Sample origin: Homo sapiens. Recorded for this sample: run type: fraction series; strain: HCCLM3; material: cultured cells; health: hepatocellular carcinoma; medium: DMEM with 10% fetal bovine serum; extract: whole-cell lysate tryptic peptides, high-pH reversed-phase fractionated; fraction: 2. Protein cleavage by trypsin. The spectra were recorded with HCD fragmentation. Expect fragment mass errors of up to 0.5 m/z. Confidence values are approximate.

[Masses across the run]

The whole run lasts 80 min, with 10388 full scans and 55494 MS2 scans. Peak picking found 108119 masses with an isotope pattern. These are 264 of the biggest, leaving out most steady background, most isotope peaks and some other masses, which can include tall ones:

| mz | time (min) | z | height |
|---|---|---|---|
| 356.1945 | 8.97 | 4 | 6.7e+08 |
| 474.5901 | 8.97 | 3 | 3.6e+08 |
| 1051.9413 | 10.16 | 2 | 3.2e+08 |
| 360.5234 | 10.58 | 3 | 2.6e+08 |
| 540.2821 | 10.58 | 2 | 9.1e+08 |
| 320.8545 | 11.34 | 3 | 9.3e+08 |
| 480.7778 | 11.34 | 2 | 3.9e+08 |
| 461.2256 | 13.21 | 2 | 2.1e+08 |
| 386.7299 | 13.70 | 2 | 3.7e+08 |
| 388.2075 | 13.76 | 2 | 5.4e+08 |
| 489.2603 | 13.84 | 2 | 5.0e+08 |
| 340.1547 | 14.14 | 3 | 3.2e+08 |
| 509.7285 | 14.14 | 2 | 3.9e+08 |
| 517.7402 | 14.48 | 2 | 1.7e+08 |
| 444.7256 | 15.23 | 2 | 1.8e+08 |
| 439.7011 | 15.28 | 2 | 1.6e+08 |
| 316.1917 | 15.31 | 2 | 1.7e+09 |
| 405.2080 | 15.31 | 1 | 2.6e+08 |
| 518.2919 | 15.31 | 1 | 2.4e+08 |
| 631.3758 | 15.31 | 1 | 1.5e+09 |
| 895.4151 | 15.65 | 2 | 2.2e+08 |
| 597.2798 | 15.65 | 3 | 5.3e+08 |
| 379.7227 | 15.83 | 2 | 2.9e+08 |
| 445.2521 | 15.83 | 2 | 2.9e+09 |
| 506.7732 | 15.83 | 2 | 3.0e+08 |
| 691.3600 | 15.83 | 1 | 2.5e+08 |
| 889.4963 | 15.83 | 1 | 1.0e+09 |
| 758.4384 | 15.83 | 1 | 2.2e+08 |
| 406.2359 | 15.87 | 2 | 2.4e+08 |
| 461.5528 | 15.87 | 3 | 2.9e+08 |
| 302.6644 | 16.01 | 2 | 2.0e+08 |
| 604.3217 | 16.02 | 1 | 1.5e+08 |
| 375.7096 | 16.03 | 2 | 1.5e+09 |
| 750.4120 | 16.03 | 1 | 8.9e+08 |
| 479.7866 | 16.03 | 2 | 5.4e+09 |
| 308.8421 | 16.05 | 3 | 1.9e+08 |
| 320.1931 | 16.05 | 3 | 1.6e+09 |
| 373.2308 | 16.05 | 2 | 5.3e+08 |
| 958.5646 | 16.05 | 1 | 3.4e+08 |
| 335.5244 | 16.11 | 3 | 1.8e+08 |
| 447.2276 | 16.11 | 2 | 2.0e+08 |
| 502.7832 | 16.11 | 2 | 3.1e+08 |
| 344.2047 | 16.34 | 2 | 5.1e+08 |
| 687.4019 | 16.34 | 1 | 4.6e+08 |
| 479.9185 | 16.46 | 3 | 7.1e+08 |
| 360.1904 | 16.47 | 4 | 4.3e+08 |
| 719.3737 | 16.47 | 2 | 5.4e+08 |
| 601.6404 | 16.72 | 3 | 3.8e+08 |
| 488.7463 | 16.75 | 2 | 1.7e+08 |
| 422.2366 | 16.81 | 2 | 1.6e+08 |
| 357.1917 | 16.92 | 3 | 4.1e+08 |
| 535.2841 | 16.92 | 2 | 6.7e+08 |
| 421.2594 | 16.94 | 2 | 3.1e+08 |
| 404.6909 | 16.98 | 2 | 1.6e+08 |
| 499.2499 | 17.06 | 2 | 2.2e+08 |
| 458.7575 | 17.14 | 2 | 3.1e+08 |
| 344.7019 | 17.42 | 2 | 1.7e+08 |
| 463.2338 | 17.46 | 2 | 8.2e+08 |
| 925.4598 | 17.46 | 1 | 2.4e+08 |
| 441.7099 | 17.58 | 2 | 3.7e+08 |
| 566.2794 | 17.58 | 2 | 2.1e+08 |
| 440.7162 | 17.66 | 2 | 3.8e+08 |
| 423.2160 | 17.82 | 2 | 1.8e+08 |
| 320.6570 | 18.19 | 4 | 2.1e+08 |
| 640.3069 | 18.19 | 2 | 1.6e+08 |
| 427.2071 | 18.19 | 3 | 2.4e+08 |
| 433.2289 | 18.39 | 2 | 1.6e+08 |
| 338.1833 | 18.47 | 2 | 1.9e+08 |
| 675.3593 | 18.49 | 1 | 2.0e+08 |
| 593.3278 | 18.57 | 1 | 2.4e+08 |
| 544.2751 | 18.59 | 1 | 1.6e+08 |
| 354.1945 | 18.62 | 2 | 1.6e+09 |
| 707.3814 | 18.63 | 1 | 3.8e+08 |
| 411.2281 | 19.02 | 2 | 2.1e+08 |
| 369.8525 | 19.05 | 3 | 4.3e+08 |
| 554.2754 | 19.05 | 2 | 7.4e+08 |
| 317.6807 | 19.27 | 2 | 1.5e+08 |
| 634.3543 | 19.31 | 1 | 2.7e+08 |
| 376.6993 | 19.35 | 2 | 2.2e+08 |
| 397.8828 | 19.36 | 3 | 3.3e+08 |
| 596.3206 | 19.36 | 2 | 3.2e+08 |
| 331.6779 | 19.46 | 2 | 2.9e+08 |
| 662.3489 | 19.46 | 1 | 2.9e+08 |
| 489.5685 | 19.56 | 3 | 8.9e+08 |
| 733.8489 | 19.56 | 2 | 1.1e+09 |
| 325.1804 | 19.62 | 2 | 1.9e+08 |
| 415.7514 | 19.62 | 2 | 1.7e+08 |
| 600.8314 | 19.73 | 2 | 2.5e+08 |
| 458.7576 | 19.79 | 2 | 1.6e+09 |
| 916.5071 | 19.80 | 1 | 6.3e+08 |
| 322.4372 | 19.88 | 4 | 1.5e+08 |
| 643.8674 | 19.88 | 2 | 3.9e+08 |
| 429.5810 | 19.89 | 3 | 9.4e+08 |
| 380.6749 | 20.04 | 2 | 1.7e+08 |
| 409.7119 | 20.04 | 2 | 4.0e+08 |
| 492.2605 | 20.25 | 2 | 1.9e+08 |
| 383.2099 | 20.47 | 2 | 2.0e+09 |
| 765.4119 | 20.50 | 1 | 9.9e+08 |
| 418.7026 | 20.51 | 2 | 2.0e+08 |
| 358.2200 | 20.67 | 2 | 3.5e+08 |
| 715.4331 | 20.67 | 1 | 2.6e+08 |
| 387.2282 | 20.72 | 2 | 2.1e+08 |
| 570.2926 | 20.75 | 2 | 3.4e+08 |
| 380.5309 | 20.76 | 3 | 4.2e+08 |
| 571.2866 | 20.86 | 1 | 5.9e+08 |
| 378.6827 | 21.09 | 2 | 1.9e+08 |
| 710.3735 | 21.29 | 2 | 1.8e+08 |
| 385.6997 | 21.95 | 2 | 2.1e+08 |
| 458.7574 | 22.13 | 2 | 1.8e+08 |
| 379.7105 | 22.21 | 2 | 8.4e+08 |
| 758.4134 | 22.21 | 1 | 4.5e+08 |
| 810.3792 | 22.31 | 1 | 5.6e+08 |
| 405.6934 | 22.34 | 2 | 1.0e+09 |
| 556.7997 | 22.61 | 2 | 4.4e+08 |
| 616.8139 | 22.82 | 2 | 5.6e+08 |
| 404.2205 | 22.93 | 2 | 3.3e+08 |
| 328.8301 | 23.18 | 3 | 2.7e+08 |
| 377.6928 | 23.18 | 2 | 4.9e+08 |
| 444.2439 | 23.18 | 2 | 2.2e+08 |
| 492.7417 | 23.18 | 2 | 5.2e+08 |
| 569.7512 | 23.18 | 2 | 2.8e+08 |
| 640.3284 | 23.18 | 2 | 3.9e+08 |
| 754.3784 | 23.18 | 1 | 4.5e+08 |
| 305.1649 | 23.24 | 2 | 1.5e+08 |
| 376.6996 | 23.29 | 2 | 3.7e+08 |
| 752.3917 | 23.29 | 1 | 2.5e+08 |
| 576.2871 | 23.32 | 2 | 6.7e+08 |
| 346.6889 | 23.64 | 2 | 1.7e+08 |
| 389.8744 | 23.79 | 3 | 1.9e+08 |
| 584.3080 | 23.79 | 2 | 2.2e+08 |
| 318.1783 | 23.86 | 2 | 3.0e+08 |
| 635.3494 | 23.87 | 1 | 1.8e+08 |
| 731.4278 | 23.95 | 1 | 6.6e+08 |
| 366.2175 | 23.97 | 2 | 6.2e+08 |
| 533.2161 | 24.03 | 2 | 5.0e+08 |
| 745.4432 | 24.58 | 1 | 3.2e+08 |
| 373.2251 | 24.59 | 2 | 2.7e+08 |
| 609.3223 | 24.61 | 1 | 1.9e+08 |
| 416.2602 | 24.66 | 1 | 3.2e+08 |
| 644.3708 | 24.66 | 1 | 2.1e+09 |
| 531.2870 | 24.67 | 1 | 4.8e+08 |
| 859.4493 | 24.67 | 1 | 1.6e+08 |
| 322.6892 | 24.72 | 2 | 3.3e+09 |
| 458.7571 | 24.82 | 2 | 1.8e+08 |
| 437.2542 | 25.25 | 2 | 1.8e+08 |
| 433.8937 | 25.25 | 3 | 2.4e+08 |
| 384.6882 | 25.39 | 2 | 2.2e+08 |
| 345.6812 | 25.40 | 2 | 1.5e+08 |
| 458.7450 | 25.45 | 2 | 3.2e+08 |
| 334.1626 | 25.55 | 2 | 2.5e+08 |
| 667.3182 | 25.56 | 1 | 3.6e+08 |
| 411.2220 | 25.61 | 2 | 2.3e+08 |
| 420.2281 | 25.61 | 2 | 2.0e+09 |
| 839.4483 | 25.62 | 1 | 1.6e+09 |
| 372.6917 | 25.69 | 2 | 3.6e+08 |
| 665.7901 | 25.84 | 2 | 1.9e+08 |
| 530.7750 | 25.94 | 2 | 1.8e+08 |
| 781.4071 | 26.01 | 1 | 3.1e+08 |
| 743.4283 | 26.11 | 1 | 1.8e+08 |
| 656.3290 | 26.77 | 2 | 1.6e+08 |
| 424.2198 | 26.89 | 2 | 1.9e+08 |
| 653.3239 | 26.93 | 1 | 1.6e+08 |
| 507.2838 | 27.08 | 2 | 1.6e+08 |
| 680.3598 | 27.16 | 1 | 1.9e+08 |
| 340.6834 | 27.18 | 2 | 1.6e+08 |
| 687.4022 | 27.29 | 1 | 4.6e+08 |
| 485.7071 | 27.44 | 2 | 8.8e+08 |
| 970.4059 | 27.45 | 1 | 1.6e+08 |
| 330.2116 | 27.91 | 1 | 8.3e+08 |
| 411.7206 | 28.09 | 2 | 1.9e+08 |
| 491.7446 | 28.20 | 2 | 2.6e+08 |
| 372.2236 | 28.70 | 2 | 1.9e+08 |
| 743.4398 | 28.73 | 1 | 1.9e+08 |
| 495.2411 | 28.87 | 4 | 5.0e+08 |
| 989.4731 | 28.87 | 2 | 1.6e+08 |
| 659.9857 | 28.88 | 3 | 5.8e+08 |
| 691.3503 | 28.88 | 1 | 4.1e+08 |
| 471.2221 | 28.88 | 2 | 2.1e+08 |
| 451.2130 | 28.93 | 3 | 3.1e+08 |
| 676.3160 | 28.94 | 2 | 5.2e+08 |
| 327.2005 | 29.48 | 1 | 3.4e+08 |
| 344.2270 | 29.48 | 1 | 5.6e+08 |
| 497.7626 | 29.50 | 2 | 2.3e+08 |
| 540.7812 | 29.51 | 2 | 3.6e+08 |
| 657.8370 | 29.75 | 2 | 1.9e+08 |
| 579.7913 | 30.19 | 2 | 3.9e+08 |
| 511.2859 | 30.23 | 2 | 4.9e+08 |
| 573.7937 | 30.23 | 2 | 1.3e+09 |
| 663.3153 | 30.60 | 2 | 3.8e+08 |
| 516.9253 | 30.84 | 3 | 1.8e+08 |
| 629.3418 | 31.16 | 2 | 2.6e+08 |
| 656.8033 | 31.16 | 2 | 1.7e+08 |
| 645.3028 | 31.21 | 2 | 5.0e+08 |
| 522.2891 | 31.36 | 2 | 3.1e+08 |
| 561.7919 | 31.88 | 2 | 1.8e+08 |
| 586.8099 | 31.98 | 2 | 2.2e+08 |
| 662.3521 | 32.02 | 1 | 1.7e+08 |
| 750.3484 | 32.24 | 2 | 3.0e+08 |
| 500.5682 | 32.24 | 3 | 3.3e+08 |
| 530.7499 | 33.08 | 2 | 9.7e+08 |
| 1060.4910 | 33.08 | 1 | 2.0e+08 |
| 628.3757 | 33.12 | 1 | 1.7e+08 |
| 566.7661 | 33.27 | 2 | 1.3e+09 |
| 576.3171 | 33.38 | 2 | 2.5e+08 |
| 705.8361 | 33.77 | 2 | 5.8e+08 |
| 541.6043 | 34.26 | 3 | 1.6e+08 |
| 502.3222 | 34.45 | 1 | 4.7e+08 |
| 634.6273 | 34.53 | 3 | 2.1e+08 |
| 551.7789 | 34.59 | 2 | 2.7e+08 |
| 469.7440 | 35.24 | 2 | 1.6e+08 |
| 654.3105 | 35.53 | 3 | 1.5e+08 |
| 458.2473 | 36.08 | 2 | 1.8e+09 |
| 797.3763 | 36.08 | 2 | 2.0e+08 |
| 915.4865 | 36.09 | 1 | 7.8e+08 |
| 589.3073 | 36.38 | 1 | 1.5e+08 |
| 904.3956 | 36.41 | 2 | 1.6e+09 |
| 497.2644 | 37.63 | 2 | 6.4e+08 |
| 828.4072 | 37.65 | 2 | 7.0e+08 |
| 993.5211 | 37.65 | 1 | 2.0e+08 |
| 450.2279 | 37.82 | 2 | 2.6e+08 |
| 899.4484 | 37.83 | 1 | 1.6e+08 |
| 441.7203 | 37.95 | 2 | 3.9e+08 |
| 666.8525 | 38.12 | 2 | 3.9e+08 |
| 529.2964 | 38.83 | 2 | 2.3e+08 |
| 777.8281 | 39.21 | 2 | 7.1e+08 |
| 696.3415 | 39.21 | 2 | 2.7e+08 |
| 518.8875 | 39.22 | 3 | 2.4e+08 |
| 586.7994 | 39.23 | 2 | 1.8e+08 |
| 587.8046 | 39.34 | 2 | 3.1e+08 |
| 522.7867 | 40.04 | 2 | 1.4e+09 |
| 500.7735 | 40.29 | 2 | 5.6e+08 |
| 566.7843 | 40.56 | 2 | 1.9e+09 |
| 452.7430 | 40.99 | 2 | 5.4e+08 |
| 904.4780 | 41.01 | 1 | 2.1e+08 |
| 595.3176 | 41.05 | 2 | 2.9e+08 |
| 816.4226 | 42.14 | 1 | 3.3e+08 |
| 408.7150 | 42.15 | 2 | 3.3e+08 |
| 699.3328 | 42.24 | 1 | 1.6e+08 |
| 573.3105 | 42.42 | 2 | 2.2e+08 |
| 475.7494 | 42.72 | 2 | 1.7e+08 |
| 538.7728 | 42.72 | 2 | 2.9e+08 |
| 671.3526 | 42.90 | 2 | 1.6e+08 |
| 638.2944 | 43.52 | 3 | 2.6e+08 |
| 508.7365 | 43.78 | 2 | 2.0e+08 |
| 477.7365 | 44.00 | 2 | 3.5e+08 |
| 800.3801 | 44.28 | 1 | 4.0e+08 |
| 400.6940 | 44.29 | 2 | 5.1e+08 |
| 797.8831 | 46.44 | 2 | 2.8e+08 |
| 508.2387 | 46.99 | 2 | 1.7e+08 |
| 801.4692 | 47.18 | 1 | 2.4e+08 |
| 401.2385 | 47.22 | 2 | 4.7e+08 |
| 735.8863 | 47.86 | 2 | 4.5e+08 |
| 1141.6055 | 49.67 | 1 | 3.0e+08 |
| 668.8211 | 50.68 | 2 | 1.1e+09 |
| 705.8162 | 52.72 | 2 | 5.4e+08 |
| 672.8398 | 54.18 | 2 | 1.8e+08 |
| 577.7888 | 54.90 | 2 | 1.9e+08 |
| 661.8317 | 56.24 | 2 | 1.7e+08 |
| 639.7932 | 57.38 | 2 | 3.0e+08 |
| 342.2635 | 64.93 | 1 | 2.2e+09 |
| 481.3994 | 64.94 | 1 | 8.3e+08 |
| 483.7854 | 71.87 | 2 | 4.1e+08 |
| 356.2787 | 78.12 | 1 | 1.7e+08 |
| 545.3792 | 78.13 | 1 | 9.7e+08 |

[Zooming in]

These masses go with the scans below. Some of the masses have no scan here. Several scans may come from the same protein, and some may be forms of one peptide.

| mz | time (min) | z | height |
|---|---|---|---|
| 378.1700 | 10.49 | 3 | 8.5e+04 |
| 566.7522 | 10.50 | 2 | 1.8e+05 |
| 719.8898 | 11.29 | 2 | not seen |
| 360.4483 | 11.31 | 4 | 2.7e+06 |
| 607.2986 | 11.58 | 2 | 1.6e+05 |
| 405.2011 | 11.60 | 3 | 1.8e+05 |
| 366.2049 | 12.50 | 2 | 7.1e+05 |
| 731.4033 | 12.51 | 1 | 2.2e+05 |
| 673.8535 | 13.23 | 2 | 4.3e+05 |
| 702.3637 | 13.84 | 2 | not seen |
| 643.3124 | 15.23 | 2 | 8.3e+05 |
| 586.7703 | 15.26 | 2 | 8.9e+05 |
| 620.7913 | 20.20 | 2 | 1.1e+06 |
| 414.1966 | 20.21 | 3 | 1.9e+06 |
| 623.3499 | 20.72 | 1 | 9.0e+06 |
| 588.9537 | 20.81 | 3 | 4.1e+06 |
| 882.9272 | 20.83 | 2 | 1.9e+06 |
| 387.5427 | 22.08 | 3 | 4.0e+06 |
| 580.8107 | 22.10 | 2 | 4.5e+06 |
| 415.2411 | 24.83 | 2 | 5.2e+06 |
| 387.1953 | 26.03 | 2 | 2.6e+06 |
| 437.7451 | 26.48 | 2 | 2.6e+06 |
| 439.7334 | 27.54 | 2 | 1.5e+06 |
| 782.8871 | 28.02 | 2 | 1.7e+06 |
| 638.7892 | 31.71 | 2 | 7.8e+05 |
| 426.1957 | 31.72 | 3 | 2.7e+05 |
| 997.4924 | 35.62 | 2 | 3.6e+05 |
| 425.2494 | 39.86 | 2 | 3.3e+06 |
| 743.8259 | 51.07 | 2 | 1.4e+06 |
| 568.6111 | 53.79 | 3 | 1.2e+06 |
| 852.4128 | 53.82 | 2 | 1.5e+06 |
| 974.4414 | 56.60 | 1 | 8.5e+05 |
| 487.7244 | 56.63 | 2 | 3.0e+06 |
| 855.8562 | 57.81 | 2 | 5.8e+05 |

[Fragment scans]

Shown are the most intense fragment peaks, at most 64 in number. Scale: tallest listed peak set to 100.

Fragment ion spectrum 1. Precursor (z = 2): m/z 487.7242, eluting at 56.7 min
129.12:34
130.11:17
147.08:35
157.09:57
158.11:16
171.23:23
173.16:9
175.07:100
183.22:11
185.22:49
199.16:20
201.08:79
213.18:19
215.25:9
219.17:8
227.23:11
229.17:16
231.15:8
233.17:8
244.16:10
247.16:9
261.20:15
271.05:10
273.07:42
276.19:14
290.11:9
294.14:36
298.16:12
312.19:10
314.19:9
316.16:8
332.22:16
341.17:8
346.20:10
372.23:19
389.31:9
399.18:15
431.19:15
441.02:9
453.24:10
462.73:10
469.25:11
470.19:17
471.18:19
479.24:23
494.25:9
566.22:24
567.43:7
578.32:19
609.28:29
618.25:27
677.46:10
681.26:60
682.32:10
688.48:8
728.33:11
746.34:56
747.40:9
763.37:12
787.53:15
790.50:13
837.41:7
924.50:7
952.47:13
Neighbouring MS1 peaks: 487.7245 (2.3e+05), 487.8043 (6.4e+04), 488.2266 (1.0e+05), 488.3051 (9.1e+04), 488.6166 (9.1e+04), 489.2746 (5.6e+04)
Match: (+42.01)-SVHM(+15.99)PAM(+15.99)K [0.85]
Peak identities:
y1	147.08
y2	294.14
y5	609.28
y6	746.34
b2	229.17
b6	681.26
y1-H2O	129.12
y2-H2O	276.19
a2	201.08
b6 M+1	682.32
y6 M+1	747.40

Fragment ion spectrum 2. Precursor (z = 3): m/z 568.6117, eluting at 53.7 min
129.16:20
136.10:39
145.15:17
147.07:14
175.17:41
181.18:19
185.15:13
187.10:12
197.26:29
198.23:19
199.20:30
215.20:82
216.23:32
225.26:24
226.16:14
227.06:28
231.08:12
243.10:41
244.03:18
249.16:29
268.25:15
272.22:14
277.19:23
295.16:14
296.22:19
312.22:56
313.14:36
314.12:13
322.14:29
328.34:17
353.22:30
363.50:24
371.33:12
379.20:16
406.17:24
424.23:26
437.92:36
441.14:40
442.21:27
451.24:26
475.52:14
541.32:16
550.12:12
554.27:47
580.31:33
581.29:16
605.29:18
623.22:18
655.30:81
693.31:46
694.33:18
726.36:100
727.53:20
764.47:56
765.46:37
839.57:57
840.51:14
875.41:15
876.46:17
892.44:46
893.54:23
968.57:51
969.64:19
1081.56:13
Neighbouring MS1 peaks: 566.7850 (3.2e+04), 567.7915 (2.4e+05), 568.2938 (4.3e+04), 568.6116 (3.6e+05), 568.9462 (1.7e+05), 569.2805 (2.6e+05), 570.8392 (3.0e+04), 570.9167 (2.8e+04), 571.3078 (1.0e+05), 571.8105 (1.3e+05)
Match: EDSQYLELATLEHR [0.99]
Peak identities:
y1	175.17
y2	312.22
y3	441.14
y4	554.27
y5	655.30
y5^2+	328.34
y6	726.36
y7	839.57
y8	968.57
y9	1081.56
y9^2+	541.32
b5	623.22
y2-NH3	295.16
b2-H2O	227.06
b5-H2O	605.29
y3-NH3 or b7-H2O^2+	424.23
imm. Y	136.10
y6 M+1	727.53
y7 M+1	840.51
y8 M+1	969.64

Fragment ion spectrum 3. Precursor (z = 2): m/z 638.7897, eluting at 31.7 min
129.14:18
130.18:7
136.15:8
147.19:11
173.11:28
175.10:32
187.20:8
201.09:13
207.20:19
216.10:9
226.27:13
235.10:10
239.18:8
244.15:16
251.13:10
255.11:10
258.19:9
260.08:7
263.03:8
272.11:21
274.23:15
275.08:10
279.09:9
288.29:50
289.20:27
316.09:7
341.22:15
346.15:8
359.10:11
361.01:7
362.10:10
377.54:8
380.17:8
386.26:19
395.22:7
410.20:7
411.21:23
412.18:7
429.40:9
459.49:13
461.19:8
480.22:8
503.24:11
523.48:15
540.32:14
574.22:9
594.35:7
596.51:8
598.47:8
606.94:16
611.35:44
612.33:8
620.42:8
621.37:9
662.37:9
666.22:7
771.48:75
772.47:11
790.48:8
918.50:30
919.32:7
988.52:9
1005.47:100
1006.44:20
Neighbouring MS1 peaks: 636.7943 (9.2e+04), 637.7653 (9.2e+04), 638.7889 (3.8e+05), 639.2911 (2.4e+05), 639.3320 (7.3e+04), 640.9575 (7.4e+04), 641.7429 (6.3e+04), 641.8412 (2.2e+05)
Match: DGVSFC(+57.02)AEHVR [0.99]
Peak identities:
y1	175.10
y2	274.23
y3	411.21
y4	540.32
y5	611.35
y6	771.48
y6^2+	386.26
y7	918.50
y8	1005.47
y8^2+	503.24
b2	173.11
b3	272.11
b4	359.10
b6	666.22
y5-NH3	594.35
b4-H2O	341.22
a3	244.15
y3 M+1	412.18
y5 M+1	612.33
y6 M+1	772.47
y7 M+1	919.32
y8 M+1	1006.44

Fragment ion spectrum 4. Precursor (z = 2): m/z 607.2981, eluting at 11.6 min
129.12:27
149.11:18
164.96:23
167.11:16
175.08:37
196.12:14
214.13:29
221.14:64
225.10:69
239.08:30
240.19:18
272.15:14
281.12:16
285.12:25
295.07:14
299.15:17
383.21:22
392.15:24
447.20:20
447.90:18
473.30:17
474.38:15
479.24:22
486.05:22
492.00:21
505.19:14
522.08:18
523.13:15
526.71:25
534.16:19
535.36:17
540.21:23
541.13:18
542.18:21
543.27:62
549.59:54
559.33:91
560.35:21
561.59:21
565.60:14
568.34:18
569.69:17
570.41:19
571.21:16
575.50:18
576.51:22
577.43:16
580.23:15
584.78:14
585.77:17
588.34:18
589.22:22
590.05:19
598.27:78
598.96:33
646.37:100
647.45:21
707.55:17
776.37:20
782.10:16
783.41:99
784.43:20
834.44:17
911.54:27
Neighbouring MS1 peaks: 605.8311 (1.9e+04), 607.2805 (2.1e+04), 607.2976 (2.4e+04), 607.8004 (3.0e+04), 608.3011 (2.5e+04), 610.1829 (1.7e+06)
Match: GSSAQHSPSSLR [0.99]
Peak identities:
y1	175.08
y5	559.33
y6	646.37
y7	783.41
y8	911.54
y9^2+	492.00
b6	568.34
b3-H2O	214.13
b4-H2O	285.12
prec-H2O^2+	598.27
y5 M+1	560.35
y6 M+1	647.45
y7 M+1	784.43

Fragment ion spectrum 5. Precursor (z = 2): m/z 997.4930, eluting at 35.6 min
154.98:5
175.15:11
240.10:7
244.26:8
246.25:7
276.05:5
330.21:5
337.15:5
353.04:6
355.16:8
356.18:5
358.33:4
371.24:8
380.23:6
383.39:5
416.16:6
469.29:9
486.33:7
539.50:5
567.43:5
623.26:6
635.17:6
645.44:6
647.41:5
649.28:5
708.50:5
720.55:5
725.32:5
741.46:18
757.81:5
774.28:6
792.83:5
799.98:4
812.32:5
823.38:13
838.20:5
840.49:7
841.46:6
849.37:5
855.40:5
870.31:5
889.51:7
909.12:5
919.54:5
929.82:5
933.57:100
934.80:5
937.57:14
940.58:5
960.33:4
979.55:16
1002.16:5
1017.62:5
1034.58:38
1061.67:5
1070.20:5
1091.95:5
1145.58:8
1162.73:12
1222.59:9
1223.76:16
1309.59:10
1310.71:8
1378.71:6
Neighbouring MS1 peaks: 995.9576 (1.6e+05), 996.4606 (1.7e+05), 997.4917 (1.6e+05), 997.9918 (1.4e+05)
Match: KDNEESEQPPVPGTPTLR [0.99]
Peak identities:
y1	175.15
y4	486.33
y7	741.46
y8	840.49
y9	937.57
y10	1034.58
y11	1162.73
y13	1378.71
y17^2+	933.57
b2	244.26
b3	358.33
b8	960.33
y3-H2O	371.24
y9-H2O	919.54
y10-NH3	1017.62
y11-NH3	1145.58
a3	330.21

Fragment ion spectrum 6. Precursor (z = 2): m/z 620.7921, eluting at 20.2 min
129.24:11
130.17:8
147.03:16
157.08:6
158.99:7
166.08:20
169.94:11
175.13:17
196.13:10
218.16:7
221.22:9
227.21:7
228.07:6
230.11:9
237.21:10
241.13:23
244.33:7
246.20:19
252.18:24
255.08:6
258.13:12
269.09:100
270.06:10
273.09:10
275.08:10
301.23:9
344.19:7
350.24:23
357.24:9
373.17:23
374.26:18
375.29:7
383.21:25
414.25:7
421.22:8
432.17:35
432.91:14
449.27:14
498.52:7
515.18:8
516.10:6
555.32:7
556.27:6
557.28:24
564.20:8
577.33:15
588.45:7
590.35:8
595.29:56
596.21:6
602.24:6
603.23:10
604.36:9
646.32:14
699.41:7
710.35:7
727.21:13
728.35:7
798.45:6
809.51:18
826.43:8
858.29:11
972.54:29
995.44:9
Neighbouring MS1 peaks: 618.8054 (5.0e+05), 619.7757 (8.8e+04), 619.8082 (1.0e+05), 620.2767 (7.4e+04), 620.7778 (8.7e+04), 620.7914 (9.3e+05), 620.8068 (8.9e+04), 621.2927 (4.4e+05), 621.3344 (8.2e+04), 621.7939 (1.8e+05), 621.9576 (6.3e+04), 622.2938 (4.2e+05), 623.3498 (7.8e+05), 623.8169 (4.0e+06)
Match: MHYVDPDHVK [0.99]
Peak identities:
y1	147.03
y2	246.20
y3	383.21
y5	595.29
y6	710.35
y7	809.51
y8	972.54
y9^2+	555.32
b2	269.09
b3	432.17
b5	646.32
b7	858.29
b8	995.44
y5-H2O	577.33
b3-H2O	414.25
a2	241.13
y5 M+1	596.21

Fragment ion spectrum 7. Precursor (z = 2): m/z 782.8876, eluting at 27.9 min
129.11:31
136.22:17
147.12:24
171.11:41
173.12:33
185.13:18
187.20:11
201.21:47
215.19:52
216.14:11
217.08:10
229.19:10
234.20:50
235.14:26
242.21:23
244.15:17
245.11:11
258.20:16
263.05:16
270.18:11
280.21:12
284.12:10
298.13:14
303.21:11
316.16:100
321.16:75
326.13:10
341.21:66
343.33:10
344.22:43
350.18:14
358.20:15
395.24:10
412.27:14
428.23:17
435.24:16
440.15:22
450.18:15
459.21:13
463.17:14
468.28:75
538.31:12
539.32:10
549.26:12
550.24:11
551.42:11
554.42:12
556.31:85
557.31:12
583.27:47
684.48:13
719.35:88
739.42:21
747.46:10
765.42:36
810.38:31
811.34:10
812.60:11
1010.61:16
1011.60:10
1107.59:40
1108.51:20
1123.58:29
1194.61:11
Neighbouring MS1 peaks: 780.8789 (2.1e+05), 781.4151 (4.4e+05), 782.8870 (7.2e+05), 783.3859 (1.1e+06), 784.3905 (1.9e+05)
Match: LGAESPSIASTSSTEK [0.90]
Peak identities:
y1	147.12
y5	551.42
y7	739.42
y8	810.38
y10	1010.61
y11	1107.59
y11^2+	554.42
y12	1194.61
b2	171.11
b3	242.21
y1-H2O	129.11
y2-H2O	258.20
b5-H2O	440.15
y8 M+1	811.34
y10 M+1	1011.60
y11 M+1	1108.51

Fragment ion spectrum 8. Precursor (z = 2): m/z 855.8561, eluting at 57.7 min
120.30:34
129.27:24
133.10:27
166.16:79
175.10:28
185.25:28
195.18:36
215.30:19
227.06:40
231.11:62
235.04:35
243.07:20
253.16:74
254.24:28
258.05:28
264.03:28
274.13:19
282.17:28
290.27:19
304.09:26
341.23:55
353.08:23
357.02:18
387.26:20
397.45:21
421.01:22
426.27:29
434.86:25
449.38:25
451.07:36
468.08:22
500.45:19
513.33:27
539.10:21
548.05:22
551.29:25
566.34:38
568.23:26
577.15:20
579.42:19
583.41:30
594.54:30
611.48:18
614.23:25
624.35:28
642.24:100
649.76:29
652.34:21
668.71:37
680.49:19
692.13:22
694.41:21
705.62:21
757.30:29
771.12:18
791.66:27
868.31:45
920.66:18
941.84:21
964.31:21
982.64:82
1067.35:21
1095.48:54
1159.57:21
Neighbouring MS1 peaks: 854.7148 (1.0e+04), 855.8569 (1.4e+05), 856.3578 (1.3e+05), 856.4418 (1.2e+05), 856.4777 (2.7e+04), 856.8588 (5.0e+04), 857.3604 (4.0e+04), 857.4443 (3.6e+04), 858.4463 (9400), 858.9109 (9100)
Match: GHSAC(+57.02)EPENLEFSSF [0.99]
Peak identities:
y1	166.16
y2	253.16
b2	195.18
b3	282.17
b4	353.08
b5	513.33
b6	642.24
b8	868.31
b8^2+	434.86
b10	1095.48
b6-H2O	624.35
b9-H2O	964.31
a6	614.23
imm. F	120.30

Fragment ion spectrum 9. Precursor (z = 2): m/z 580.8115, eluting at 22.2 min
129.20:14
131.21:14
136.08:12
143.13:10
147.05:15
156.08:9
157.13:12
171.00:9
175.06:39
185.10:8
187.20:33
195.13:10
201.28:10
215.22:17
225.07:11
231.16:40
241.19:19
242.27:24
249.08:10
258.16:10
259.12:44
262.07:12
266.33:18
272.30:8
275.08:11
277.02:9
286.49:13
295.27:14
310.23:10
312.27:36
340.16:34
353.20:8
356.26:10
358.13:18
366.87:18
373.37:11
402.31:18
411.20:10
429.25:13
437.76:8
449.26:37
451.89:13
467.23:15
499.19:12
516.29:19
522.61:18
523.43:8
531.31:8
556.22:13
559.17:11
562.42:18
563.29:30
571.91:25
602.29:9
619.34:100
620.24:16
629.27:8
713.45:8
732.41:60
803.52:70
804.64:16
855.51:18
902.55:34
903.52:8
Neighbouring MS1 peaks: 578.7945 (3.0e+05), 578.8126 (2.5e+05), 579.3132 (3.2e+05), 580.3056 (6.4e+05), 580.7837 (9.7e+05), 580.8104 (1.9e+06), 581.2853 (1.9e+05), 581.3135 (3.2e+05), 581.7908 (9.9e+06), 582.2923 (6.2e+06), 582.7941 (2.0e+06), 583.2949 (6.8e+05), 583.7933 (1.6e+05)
Match: EEVALGLHHR [0.99]
Peak identities:
y1	175.06
y2	312.27
y3	449.26
y4	562.42
y5	619.34
y5^2+	310.23
y6	732.41
y6^2+	366.87
y7	803.52
y7^2+	402.31
y8	902.55
y8^2+	451.89
y9^2+	516.29
b2	259.12
b3	358.13
b4	429.25
y1-H2O	157.13
y5-NH3	602.29
b2-H2O	241.19
b3-H2O	340.16
b4-H2O	411.20
a2	231.16
prec-H2O^2+	571.91
y5 M+1	620.24
y7 M+1	804.64
y8 M+1	903.52

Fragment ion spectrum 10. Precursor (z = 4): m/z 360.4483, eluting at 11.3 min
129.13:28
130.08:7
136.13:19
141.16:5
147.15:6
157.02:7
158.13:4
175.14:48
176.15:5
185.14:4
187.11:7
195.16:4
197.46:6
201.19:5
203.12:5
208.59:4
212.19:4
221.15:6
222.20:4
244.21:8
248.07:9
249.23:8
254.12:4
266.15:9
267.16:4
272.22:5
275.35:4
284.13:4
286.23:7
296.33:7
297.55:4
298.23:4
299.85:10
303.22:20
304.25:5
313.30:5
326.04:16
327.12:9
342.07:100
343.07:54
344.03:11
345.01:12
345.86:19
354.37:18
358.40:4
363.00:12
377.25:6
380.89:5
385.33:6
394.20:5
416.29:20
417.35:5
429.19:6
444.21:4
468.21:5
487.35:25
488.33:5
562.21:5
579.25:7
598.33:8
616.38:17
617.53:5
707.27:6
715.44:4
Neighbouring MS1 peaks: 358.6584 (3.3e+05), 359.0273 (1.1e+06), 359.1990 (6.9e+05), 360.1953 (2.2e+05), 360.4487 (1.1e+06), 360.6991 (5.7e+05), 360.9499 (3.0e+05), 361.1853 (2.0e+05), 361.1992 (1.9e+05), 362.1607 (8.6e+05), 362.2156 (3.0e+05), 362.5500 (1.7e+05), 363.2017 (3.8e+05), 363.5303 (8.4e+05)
Match: KQHQSDVEALKR [0.99]
Peak identities:
y1	175.14
y2	303.22
y3	416.29
y4	487.35
y4^2+	244.21
y5	616.38
y6	715.44
b2^2+	129.13
b3	394.20
b6^2+	363.00
b9^3+	342.07
y2-NH3	286.23
y5-H2O	598.33
b3-NH3	377.25
y3 M+1	417.35
y4 M+1	488.33
y5 M+1	617.53

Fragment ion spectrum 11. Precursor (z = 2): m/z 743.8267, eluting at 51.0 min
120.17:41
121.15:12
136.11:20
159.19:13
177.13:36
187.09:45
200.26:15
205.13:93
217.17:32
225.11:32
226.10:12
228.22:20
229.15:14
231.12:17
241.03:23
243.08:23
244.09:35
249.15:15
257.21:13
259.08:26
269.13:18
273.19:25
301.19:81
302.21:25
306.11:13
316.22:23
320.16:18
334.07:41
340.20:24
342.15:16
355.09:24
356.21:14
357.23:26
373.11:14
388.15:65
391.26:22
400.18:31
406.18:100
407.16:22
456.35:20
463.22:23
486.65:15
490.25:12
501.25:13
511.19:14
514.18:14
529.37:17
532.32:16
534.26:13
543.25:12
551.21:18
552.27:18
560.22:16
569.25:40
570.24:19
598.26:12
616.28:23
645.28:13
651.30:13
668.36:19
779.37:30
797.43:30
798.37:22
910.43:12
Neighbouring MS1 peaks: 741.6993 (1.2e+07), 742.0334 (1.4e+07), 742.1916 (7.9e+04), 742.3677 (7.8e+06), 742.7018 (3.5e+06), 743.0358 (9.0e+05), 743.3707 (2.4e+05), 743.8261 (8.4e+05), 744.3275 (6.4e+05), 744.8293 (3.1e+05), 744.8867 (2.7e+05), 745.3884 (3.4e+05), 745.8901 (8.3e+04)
Match: no reliable match

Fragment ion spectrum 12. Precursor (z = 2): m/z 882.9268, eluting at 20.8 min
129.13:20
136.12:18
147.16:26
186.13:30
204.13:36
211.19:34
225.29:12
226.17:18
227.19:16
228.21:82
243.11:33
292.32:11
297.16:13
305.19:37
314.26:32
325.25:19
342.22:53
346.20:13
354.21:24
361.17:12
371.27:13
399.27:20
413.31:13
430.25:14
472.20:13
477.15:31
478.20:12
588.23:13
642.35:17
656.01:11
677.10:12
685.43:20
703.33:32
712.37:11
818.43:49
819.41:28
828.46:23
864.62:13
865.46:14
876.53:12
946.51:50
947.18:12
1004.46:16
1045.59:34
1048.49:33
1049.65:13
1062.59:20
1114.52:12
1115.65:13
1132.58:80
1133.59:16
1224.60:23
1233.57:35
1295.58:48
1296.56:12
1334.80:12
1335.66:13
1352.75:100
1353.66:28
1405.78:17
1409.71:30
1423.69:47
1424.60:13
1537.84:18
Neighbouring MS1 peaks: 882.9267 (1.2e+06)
Match: VQNAGYSVSRPEGDTGK [0.99]
Peak identities:
y1	147.16
y2	204.13
y3	305.19
y5	477.15
y7	703.33
y8^2+	430.25
y9	946.51
y10	1045.59
y11	1132.58
y12	1295.58
y13	1352.75
y13^2+	677.10
y14	1423.69
y14^2+	712.37
y15	1537.84
b2	228.21
b3	342.22
b4	413.31
b10	1062.59
y1-H2O	129.13
y2-H2O	186.13
y6-H2O	588.23
y11-H2O	1114.52
y13-NH3	1335.66
y14-H2O	1405.78
b2-NH3	211.19
b3-NH3	325.25
a3	314.26
imm. Y	136.12
y5 M+1	478.20
y11 M+1	1133.59
y12 M+1	1296.56
y13 M+1	1353.66
y14 M+1	1424.60

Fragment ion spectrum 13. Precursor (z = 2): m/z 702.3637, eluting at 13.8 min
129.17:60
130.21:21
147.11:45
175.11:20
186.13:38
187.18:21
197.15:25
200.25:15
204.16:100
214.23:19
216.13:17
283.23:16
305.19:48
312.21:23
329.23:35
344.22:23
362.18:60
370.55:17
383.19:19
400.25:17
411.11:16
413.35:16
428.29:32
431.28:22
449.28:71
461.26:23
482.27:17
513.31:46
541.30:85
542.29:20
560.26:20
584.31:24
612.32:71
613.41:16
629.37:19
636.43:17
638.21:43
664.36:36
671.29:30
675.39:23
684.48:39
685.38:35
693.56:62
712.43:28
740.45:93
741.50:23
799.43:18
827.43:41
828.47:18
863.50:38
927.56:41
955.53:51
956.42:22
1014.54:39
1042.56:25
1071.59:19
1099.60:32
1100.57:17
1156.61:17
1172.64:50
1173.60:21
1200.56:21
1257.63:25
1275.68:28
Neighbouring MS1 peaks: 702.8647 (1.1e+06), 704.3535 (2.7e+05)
Match: GRDVIAQSQSGTGK [0.99]
Peak identities:
y1	147.11
y2	204.16
y3	305.19
y4	362.18
y5	449.28
y7	664.36
y9	863.50
b2	214.23
b3	329.23
b4	428.29
b5	541.30
b6	612.32
b7	740.45
b8	827.43
b9	955.53
b10	1042.56
b11	1099.60
b12	1200.56
b13	1257.63
b13^2+	629.37
y1-H2O	129.17
y4-H2O	344.22
y5-H2O	431.28
y6-NH3	560.26
b2-NH3	197.15
b3-NH3	312.21
b4-NH3	411.11
a2	186.13
a4	400.25
a6	584.31
a7	712.43
a8	799.43
a11	1071.59
prec-H2O^2+	693.56
b5 M+1	542.29
b6 M+1	613.41
b7 M+1	741.50
b8 M+1	828.47
b9 M+1	956.42
b11 M+1	1100.57

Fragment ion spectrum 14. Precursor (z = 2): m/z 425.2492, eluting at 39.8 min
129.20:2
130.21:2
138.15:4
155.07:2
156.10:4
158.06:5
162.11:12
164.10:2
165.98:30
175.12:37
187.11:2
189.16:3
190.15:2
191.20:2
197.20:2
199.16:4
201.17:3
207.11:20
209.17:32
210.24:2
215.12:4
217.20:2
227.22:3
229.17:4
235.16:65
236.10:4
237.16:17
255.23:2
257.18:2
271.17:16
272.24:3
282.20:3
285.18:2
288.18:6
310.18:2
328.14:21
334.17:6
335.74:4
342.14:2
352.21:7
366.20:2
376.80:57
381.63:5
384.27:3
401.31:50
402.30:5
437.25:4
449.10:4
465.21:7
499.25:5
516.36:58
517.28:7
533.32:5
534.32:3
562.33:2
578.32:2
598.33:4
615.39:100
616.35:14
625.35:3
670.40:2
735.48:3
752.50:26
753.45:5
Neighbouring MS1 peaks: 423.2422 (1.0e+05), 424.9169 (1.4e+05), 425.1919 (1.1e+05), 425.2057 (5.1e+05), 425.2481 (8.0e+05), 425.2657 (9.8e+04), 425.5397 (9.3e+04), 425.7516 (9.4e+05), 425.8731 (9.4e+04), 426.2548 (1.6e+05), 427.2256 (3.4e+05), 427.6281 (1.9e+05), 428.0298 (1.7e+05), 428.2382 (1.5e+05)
Match: HPVDLLR [0.35] / HPVLDLR [0.25] / PHVLDLR [0.10]
The order of two neighbouring residues is in doubt.
Peak identities for the leading candidate:
y1	175.12
y2	288.18
y3	401.31
y4	516.36
y5	615.39
b2	235.16
b3	334.17
b5	562.33
y1-NH3	158.06
y2-NH3	271.17
y3-NH3	384.27
y4-NH3	499.25
y5-NH3	598.33
a2	207.11
y3 M+1	402.30
y4 M+1	517.28
y5 M+1	616.35

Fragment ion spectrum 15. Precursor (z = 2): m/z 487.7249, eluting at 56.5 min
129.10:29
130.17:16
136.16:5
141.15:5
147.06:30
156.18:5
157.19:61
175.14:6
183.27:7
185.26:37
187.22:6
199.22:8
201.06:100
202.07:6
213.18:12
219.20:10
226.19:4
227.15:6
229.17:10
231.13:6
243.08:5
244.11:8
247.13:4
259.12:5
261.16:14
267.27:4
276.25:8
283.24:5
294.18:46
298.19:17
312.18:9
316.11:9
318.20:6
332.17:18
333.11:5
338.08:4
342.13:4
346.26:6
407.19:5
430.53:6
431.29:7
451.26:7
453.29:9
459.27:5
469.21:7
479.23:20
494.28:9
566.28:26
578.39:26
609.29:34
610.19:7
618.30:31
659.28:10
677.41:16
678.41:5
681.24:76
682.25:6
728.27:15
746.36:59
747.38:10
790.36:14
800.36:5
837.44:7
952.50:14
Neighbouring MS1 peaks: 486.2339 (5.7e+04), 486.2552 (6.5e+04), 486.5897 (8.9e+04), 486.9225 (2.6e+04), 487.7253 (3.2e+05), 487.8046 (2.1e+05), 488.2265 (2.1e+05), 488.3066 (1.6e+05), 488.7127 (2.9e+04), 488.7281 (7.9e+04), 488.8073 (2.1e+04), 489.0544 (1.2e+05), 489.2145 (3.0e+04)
Same precursor as scan 1 and at about the same time. Shared peaks include scan 1's b2, b6, y1, y2, y5 and y6.
Match: (+42.01)-SVHM(+15.99)PAM(+15.99)K [0.90]
Peak identities:
y1	147.06
y2	294.18
y5	609.29
y6	746.36
b2	229.17
b6	681.24
y1-H2O	129.10
y2-H2O	276.25
a2	201.06
a7	800.36
b6 M+1	682.25
y6 M+1	747.38

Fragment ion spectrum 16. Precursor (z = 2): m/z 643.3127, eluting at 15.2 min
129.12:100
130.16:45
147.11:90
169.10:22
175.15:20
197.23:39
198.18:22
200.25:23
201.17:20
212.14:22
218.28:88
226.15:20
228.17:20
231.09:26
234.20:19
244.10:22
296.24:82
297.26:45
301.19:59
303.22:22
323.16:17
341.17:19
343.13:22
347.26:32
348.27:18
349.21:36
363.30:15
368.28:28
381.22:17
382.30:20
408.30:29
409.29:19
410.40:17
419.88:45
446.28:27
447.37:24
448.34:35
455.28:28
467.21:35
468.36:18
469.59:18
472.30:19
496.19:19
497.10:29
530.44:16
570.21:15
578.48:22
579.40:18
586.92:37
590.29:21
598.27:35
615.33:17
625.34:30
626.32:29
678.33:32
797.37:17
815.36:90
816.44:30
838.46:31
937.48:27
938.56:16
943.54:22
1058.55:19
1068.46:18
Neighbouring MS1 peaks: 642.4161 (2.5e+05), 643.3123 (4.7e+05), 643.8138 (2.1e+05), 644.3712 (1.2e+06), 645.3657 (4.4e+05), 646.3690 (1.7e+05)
Match: INDKHDDVMAK [0.99]
Peak identities:
y1	147.11
y2	218.28
y3	349.21
y4	448.34
y6	678.33
y7	815.36
y7^2+	408.30
y8	943.54
y8^2+	472.30
y9	1058.55
y10^2+	586.92
b2	228.17
b3	343.13
b7	838.46
b7^2+	419.88
b8	937.48
b9	1068.46
y1-H2O	129.12
y7-H2O	797.37
b5-H2O	590.29
a2 or y2-H2O	200.25
y7 M+1	816.44
b8 M+1	938.56

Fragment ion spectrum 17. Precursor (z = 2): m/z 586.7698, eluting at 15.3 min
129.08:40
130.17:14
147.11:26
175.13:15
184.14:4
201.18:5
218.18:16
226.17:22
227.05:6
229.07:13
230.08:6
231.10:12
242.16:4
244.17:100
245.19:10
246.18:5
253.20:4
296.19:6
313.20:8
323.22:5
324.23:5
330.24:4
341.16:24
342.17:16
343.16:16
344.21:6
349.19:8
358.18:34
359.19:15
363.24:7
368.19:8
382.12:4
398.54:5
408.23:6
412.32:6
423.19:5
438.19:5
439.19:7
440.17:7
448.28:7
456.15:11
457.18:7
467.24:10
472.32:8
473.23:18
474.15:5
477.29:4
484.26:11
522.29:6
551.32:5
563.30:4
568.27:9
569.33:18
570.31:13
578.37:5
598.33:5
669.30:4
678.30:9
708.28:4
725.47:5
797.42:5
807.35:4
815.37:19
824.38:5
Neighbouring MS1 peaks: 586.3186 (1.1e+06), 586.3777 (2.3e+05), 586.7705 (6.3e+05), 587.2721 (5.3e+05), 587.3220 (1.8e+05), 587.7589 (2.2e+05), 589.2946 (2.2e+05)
Compared with scan 16, this peptide measures about 113.09 Da lighter. The two peak together, so the shorter may have broken off the longer in the ion source. Shared peaks include that scan's y1, y2, y3, y4, y6, y7, y7^2+ and y8^2+. Shifted by that mass: scan 16's b3 to 230.08 (b2 here), b8 to 824.38 (b7 here).
Match: NDKHDDVMAK [0.99]
Peak identities:
y1	147.11
y2	218.18
y3	349.19
y4	448.28
y5	563.30
y6	678.30
y7	815.37
y7^2+	408.23
y8^2+	472.32
b2	230.08
b3	358.18
b7	824.38
y1-H2O	129.08
y2-NH3	201.18
y7-H2O	797.42
b3-NH3	341.16
b4-H2O	477.29
b6-NH3	708.28
b7-NH3	807.35
a3	330.24
a4	467.24

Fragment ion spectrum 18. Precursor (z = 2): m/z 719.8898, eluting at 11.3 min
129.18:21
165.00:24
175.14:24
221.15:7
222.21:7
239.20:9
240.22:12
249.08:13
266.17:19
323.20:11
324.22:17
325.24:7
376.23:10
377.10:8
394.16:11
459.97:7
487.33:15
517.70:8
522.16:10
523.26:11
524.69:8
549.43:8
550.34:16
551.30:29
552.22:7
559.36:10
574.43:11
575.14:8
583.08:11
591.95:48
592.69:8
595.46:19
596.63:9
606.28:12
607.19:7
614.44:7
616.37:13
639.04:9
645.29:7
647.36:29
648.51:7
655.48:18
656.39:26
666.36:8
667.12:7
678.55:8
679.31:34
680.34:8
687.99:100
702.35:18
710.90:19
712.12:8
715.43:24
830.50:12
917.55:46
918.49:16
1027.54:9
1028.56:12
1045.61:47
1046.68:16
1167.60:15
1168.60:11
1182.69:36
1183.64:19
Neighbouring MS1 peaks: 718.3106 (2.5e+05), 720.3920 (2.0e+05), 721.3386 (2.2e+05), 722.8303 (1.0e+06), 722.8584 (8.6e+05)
Same neutral mass as scan 10, at another charge and at about the same time. The peaks in common include scan 10's b3, y1, y4, y5 and y6.
Match: KQHQSDVEALKR [0.99]
Peak identities:
y1	175.14
y4	487.33
y5	616.37
y6	715.43
y7	830.50
y8	917.55
y9	1045.61
y9^2+	523.26
y10	1182.69
y10^2+	591.95
b3	394.16
y9-H2O	1027.54
y9-NH3	1028.56
b2-H2O	239.20
b2-NH3	240.22
b3-H2O	376.23
prec-H2O^2+	710.90
y8 M+1	918.49
y9 M+1	1046.68
y10 M+1	1183.64

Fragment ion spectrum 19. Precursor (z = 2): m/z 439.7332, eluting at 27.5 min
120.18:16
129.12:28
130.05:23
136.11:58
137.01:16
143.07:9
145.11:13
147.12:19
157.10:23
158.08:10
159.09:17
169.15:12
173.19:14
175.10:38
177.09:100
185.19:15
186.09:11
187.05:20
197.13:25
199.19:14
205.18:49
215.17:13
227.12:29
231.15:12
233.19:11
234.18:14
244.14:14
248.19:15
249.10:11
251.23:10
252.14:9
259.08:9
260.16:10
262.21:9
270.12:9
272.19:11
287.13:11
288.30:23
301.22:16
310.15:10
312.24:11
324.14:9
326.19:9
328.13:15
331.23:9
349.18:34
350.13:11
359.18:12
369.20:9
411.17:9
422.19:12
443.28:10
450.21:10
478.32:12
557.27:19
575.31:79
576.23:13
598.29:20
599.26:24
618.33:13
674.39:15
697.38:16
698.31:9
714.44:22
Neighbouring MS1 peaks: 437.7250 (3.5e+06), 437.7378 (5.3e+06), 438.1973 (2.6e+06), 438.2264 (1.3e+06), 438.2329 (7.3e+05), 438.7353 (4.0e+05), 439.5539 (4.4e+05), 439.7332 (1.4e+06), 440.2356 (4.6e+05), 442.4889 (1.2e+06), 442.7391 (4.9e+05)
Match: GFVPETTK [0.99]
Peak identities:
y1	147.12
y2	248.19
y3	349.18
y4	478.32
y5	575.31
y6	674.39
b2	205.18
y1-H2O	129.12
b2-H2O	187.05
b7-H2O	714.44
a2	177.09
imm. F	120.18
y3 M+1	350.13
y5 M+1	576.23

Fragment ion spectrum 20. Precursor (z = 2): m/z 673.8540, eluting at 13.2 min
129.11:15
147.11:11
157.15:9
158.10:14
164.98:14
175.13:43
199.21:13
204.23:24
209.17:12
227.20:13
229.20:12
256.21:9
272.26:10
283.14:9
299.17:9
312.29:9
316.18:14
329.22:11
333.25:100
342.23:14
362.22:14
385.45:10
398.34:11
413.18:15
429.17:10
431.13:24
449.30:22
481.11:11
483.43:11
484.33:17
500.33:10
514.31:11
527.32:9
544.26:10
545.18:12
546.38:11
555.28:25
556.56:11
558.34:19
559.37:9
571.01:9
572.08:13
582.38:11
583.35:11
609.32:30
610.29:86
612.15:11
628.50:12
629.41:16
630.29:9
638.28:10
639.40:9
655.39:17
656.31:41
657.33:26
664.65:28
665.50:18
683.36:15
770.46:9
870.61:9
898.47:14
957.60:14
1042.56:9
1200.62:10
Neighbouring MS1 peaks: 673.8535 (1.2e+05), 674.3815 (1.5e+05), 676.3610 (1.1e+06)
Relative to scan 13, this peptide measures about 57.02 Da lighter. Shared peaks include scan 13's y1, y2, y4 and y5. Moved by the same mass: scan 13's b3 to 272.26 (b2 here), b5 to 484.33 (b4 here), b6 to 555.28 (b5 here), b7 to 683.36 (b6 here), b8 to 770.46 (b7 here).
Match: RDVIAQSQSGTGK [0.99]
Peak identities:
y1	147.11
y2	204.23
y4	362.22
y5	449.30
b2	272.26
b4	484.33
b5	555.28
b6	683.36
b7	770.46
b8	898.47
b10	1042.56
b12	1200.62
a5	527.32
a6	655.39
a1 or y1-H2O	129.11

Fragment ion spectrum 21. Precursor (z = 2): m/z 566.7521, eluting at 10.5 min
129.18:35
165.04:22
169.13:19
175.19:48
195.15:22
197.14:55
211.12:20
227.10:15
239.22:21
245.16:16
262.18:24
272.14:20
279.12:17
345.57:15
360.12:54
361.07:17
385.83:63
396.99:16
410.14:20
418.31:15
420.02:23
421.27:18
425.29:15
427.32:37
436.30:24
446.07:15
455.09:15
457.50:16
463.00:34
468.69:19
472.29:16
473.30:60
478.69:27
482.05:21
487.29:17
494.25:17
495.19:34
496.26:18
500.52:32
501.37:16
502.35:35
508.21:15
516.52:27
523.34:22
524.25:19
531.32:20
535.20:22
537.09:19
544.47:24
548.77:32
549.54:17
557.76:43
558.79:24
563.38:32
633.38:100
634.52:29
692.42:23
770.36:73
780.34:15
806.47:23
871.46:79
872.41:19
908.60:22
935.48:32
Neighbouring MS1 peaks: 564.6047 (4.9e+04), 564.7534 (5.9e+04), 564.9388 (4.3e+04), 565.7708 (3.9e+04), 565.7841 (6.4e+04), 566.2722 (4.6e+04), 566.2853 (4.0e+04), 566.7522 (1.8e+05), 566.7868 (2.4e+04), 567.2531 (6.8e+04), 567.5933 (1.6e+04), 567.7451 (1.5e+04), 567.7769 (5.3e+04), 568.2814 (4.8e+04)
Match: TC(+57.02)THC(+57.02)IGQR [0.99]
Peak identities:
y1	175.19
y3	360.12
y4	473.30
y5	633.38
y6	770.36
y6^2+	385.83
y7	871.46
y7^2+	436.30
y8^2+	516.52
b2	262.18
a4	472.29
prec-H2O^2+	557.76
y3 M+1	361.07
y5 M+1	634.52
y7 M+1	872.41

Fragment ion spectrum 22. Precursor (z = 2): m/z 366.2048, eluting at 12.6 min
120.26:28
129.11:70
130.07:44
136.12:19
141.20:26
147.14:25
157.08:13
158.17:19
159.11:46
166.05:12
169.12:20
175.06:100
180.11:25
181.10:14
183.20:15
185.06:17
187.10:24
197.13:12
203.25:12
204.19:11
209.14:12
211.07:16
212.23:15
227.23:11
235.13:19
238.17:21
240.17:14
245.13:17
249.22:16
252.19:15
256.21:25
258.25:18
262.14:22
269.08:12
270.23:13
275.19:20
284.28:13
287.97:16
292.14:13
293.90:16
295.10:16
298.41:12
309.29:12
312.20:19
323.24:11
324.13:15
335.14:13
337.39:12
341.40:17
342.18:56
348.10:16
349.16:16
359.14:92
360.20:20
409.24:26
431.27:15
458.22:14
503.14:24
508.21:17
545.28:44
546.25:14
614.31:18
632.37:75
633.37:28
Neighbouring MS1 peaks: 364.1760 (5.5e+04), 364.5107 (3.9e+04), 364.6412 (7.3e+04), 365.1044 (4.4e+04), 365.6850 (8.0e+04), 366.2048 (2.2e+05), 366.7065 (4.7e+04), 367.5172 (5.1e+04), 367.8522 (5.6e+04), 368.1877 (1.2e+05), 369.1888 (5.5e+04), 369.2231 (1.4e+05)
Match: VSSVPSR [0.99]
Peak identities:
y1	175.06
y2	262.14
y3	359.14
y4	458.22
y5	545.28
y6	632.37
b2	187.10
y1-H2O	157.08
y2-NH3	245.13
y3-NH3	342.18
y6-H2O	614.31
b2-H2O	169.12
b3-H2O	256.21
a2	159.11
y3 M+1	360.20
y5 M+1	546.25
y6 M+1	633.37

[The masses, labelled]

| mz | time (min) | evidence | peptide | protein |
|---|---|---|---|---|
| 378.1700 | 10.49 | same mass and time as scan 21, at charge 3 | TC(+57.02)THC(+57.02)IGQR | ST3GAL1 |
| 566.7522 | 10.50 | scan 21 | TC(+57.02)THC(+57.02)IGQR | ST3GAL1 |
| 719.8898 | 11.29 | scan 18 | KQHQSDVEALKR | TRIOBP |
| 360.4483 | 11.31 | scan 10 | KQHQSDVEALKR | TRIOBP |
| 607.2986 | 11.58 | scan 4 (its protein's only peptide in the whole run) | GSSAQHSPSSLR | EEPD1 (rests on one peptide) |
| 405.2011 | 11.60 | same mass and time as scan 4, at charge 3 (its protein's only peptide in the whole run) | GSSAQHSPSSLR | EEPD1 (rests on one peptide) |
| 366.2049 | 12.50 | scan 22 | VSSVPSR | PKP4 |
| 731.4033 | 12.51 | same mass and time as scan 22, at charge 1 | VSSVPSR | PKP4 |
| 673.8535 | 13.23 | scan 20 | RDVIAQSQSGTGK | EIF4A3 |
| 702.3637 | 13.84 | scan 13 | GRDVIAQSQSGTGK | EIF4A3 |
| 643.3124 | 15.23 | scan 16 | INDKHDDVMAK | PSMD1 |
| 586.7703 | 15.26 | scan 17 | NDKHDDVMAK | PSMD1 |
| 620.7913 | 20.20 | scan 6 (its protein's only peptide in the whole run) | MHYVDPDHVK | ST3GAL5 (rests on one peptide) |
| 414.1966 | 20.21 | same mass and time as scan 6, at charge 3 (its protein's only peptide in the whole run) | MHYVDPDHVK | ST3GAL5 (rests on one peptide) |
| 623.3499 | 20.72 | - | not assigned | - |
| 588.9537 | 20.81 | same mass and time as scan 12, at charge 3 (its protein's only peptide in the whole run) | VQNAGYSVSRPEGDTGK | B4GALT5 (rests on one peptide) |
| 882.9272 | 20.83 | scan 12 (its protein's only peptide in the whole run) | VQNAGYSVSRPEGDTGK | B4GALT5 (rests on one peptide) |
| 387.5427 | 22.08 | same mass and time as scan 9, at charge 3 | EEVALGLHHR | CCDC51 |
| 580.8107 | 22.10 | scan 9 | EEVALGLHHR | CCDC51 |
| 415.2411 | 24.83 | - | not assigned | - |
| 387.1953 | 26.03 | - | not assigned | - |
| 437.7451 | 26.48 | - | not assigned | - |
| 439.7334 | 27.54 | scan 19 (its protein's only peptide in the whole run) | GFVPETTK | ELK1 (rests on one peptide) |
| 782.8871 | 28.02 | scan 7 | LGAESPSIASTSSTEK | PKP4 |
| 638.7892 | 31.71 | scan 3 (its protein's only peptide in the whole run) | DGVSFC(+57.02)AEHVR | KANSL2 (rests on one peptide) |
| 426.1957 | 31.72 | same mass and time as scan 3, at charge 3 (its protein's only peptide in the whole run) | DGVSFC(+57.02)AEHVR | KANSL2 (rests on one peptide) |
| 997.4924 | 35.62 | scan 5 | KDNEESEQPPVPGTPTLR | ABCC4 |
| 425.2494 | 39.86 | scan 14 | HPVDLLR (only a guess) | - |
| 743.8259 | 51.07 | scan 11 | not assigned | - |
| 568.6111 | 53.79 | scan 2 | EDSQYLELATLEHR | CCDC51 |
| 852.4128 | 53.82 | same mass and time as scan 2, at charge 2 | EDSQYLELATLEHR | CCDC51 |
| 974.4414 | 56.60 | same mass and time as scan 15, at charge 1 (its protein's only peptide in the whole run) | (+42.01)-SVHM(+15.99)PAM(+15.99)K | CDNF (rests on one peptide) |
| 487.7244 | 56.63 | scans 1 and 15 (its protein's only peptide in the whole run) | (+42.01)-SVHM(+15.99)PAM(+15.99)K | CDNF (rests on one peptide) |
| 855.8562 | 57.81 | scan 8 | GHSAC(+57.02)EPENLEFSSF | NOB1 |

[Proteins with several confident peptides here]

- Scans 2 and 9: 2 peptides of Mitochondrial potassium channel (CCDC51, Q96ER9). These scans cover residues 50-59 and 143-156 of its 411 residues.
- Scans 7 and 22: 2 peptides of Plakophilin-4 (PKP4, Q99569). These scans cover residues 71-86 and 212-218 of its 1192 residues.
- Scans 13 and 20: 2 peptides of Eukaryotic initiation factor 4A-III (EIF4A3, P38919). These scans cover residues 75-88 of its 411 residues.
- Scans 16 and 17: 2 peptides of 26S proteasome non-ATPase regulatory subunit 1 (PSMD1, Q99460). These scans cover residues 717-727 of its 953 residues.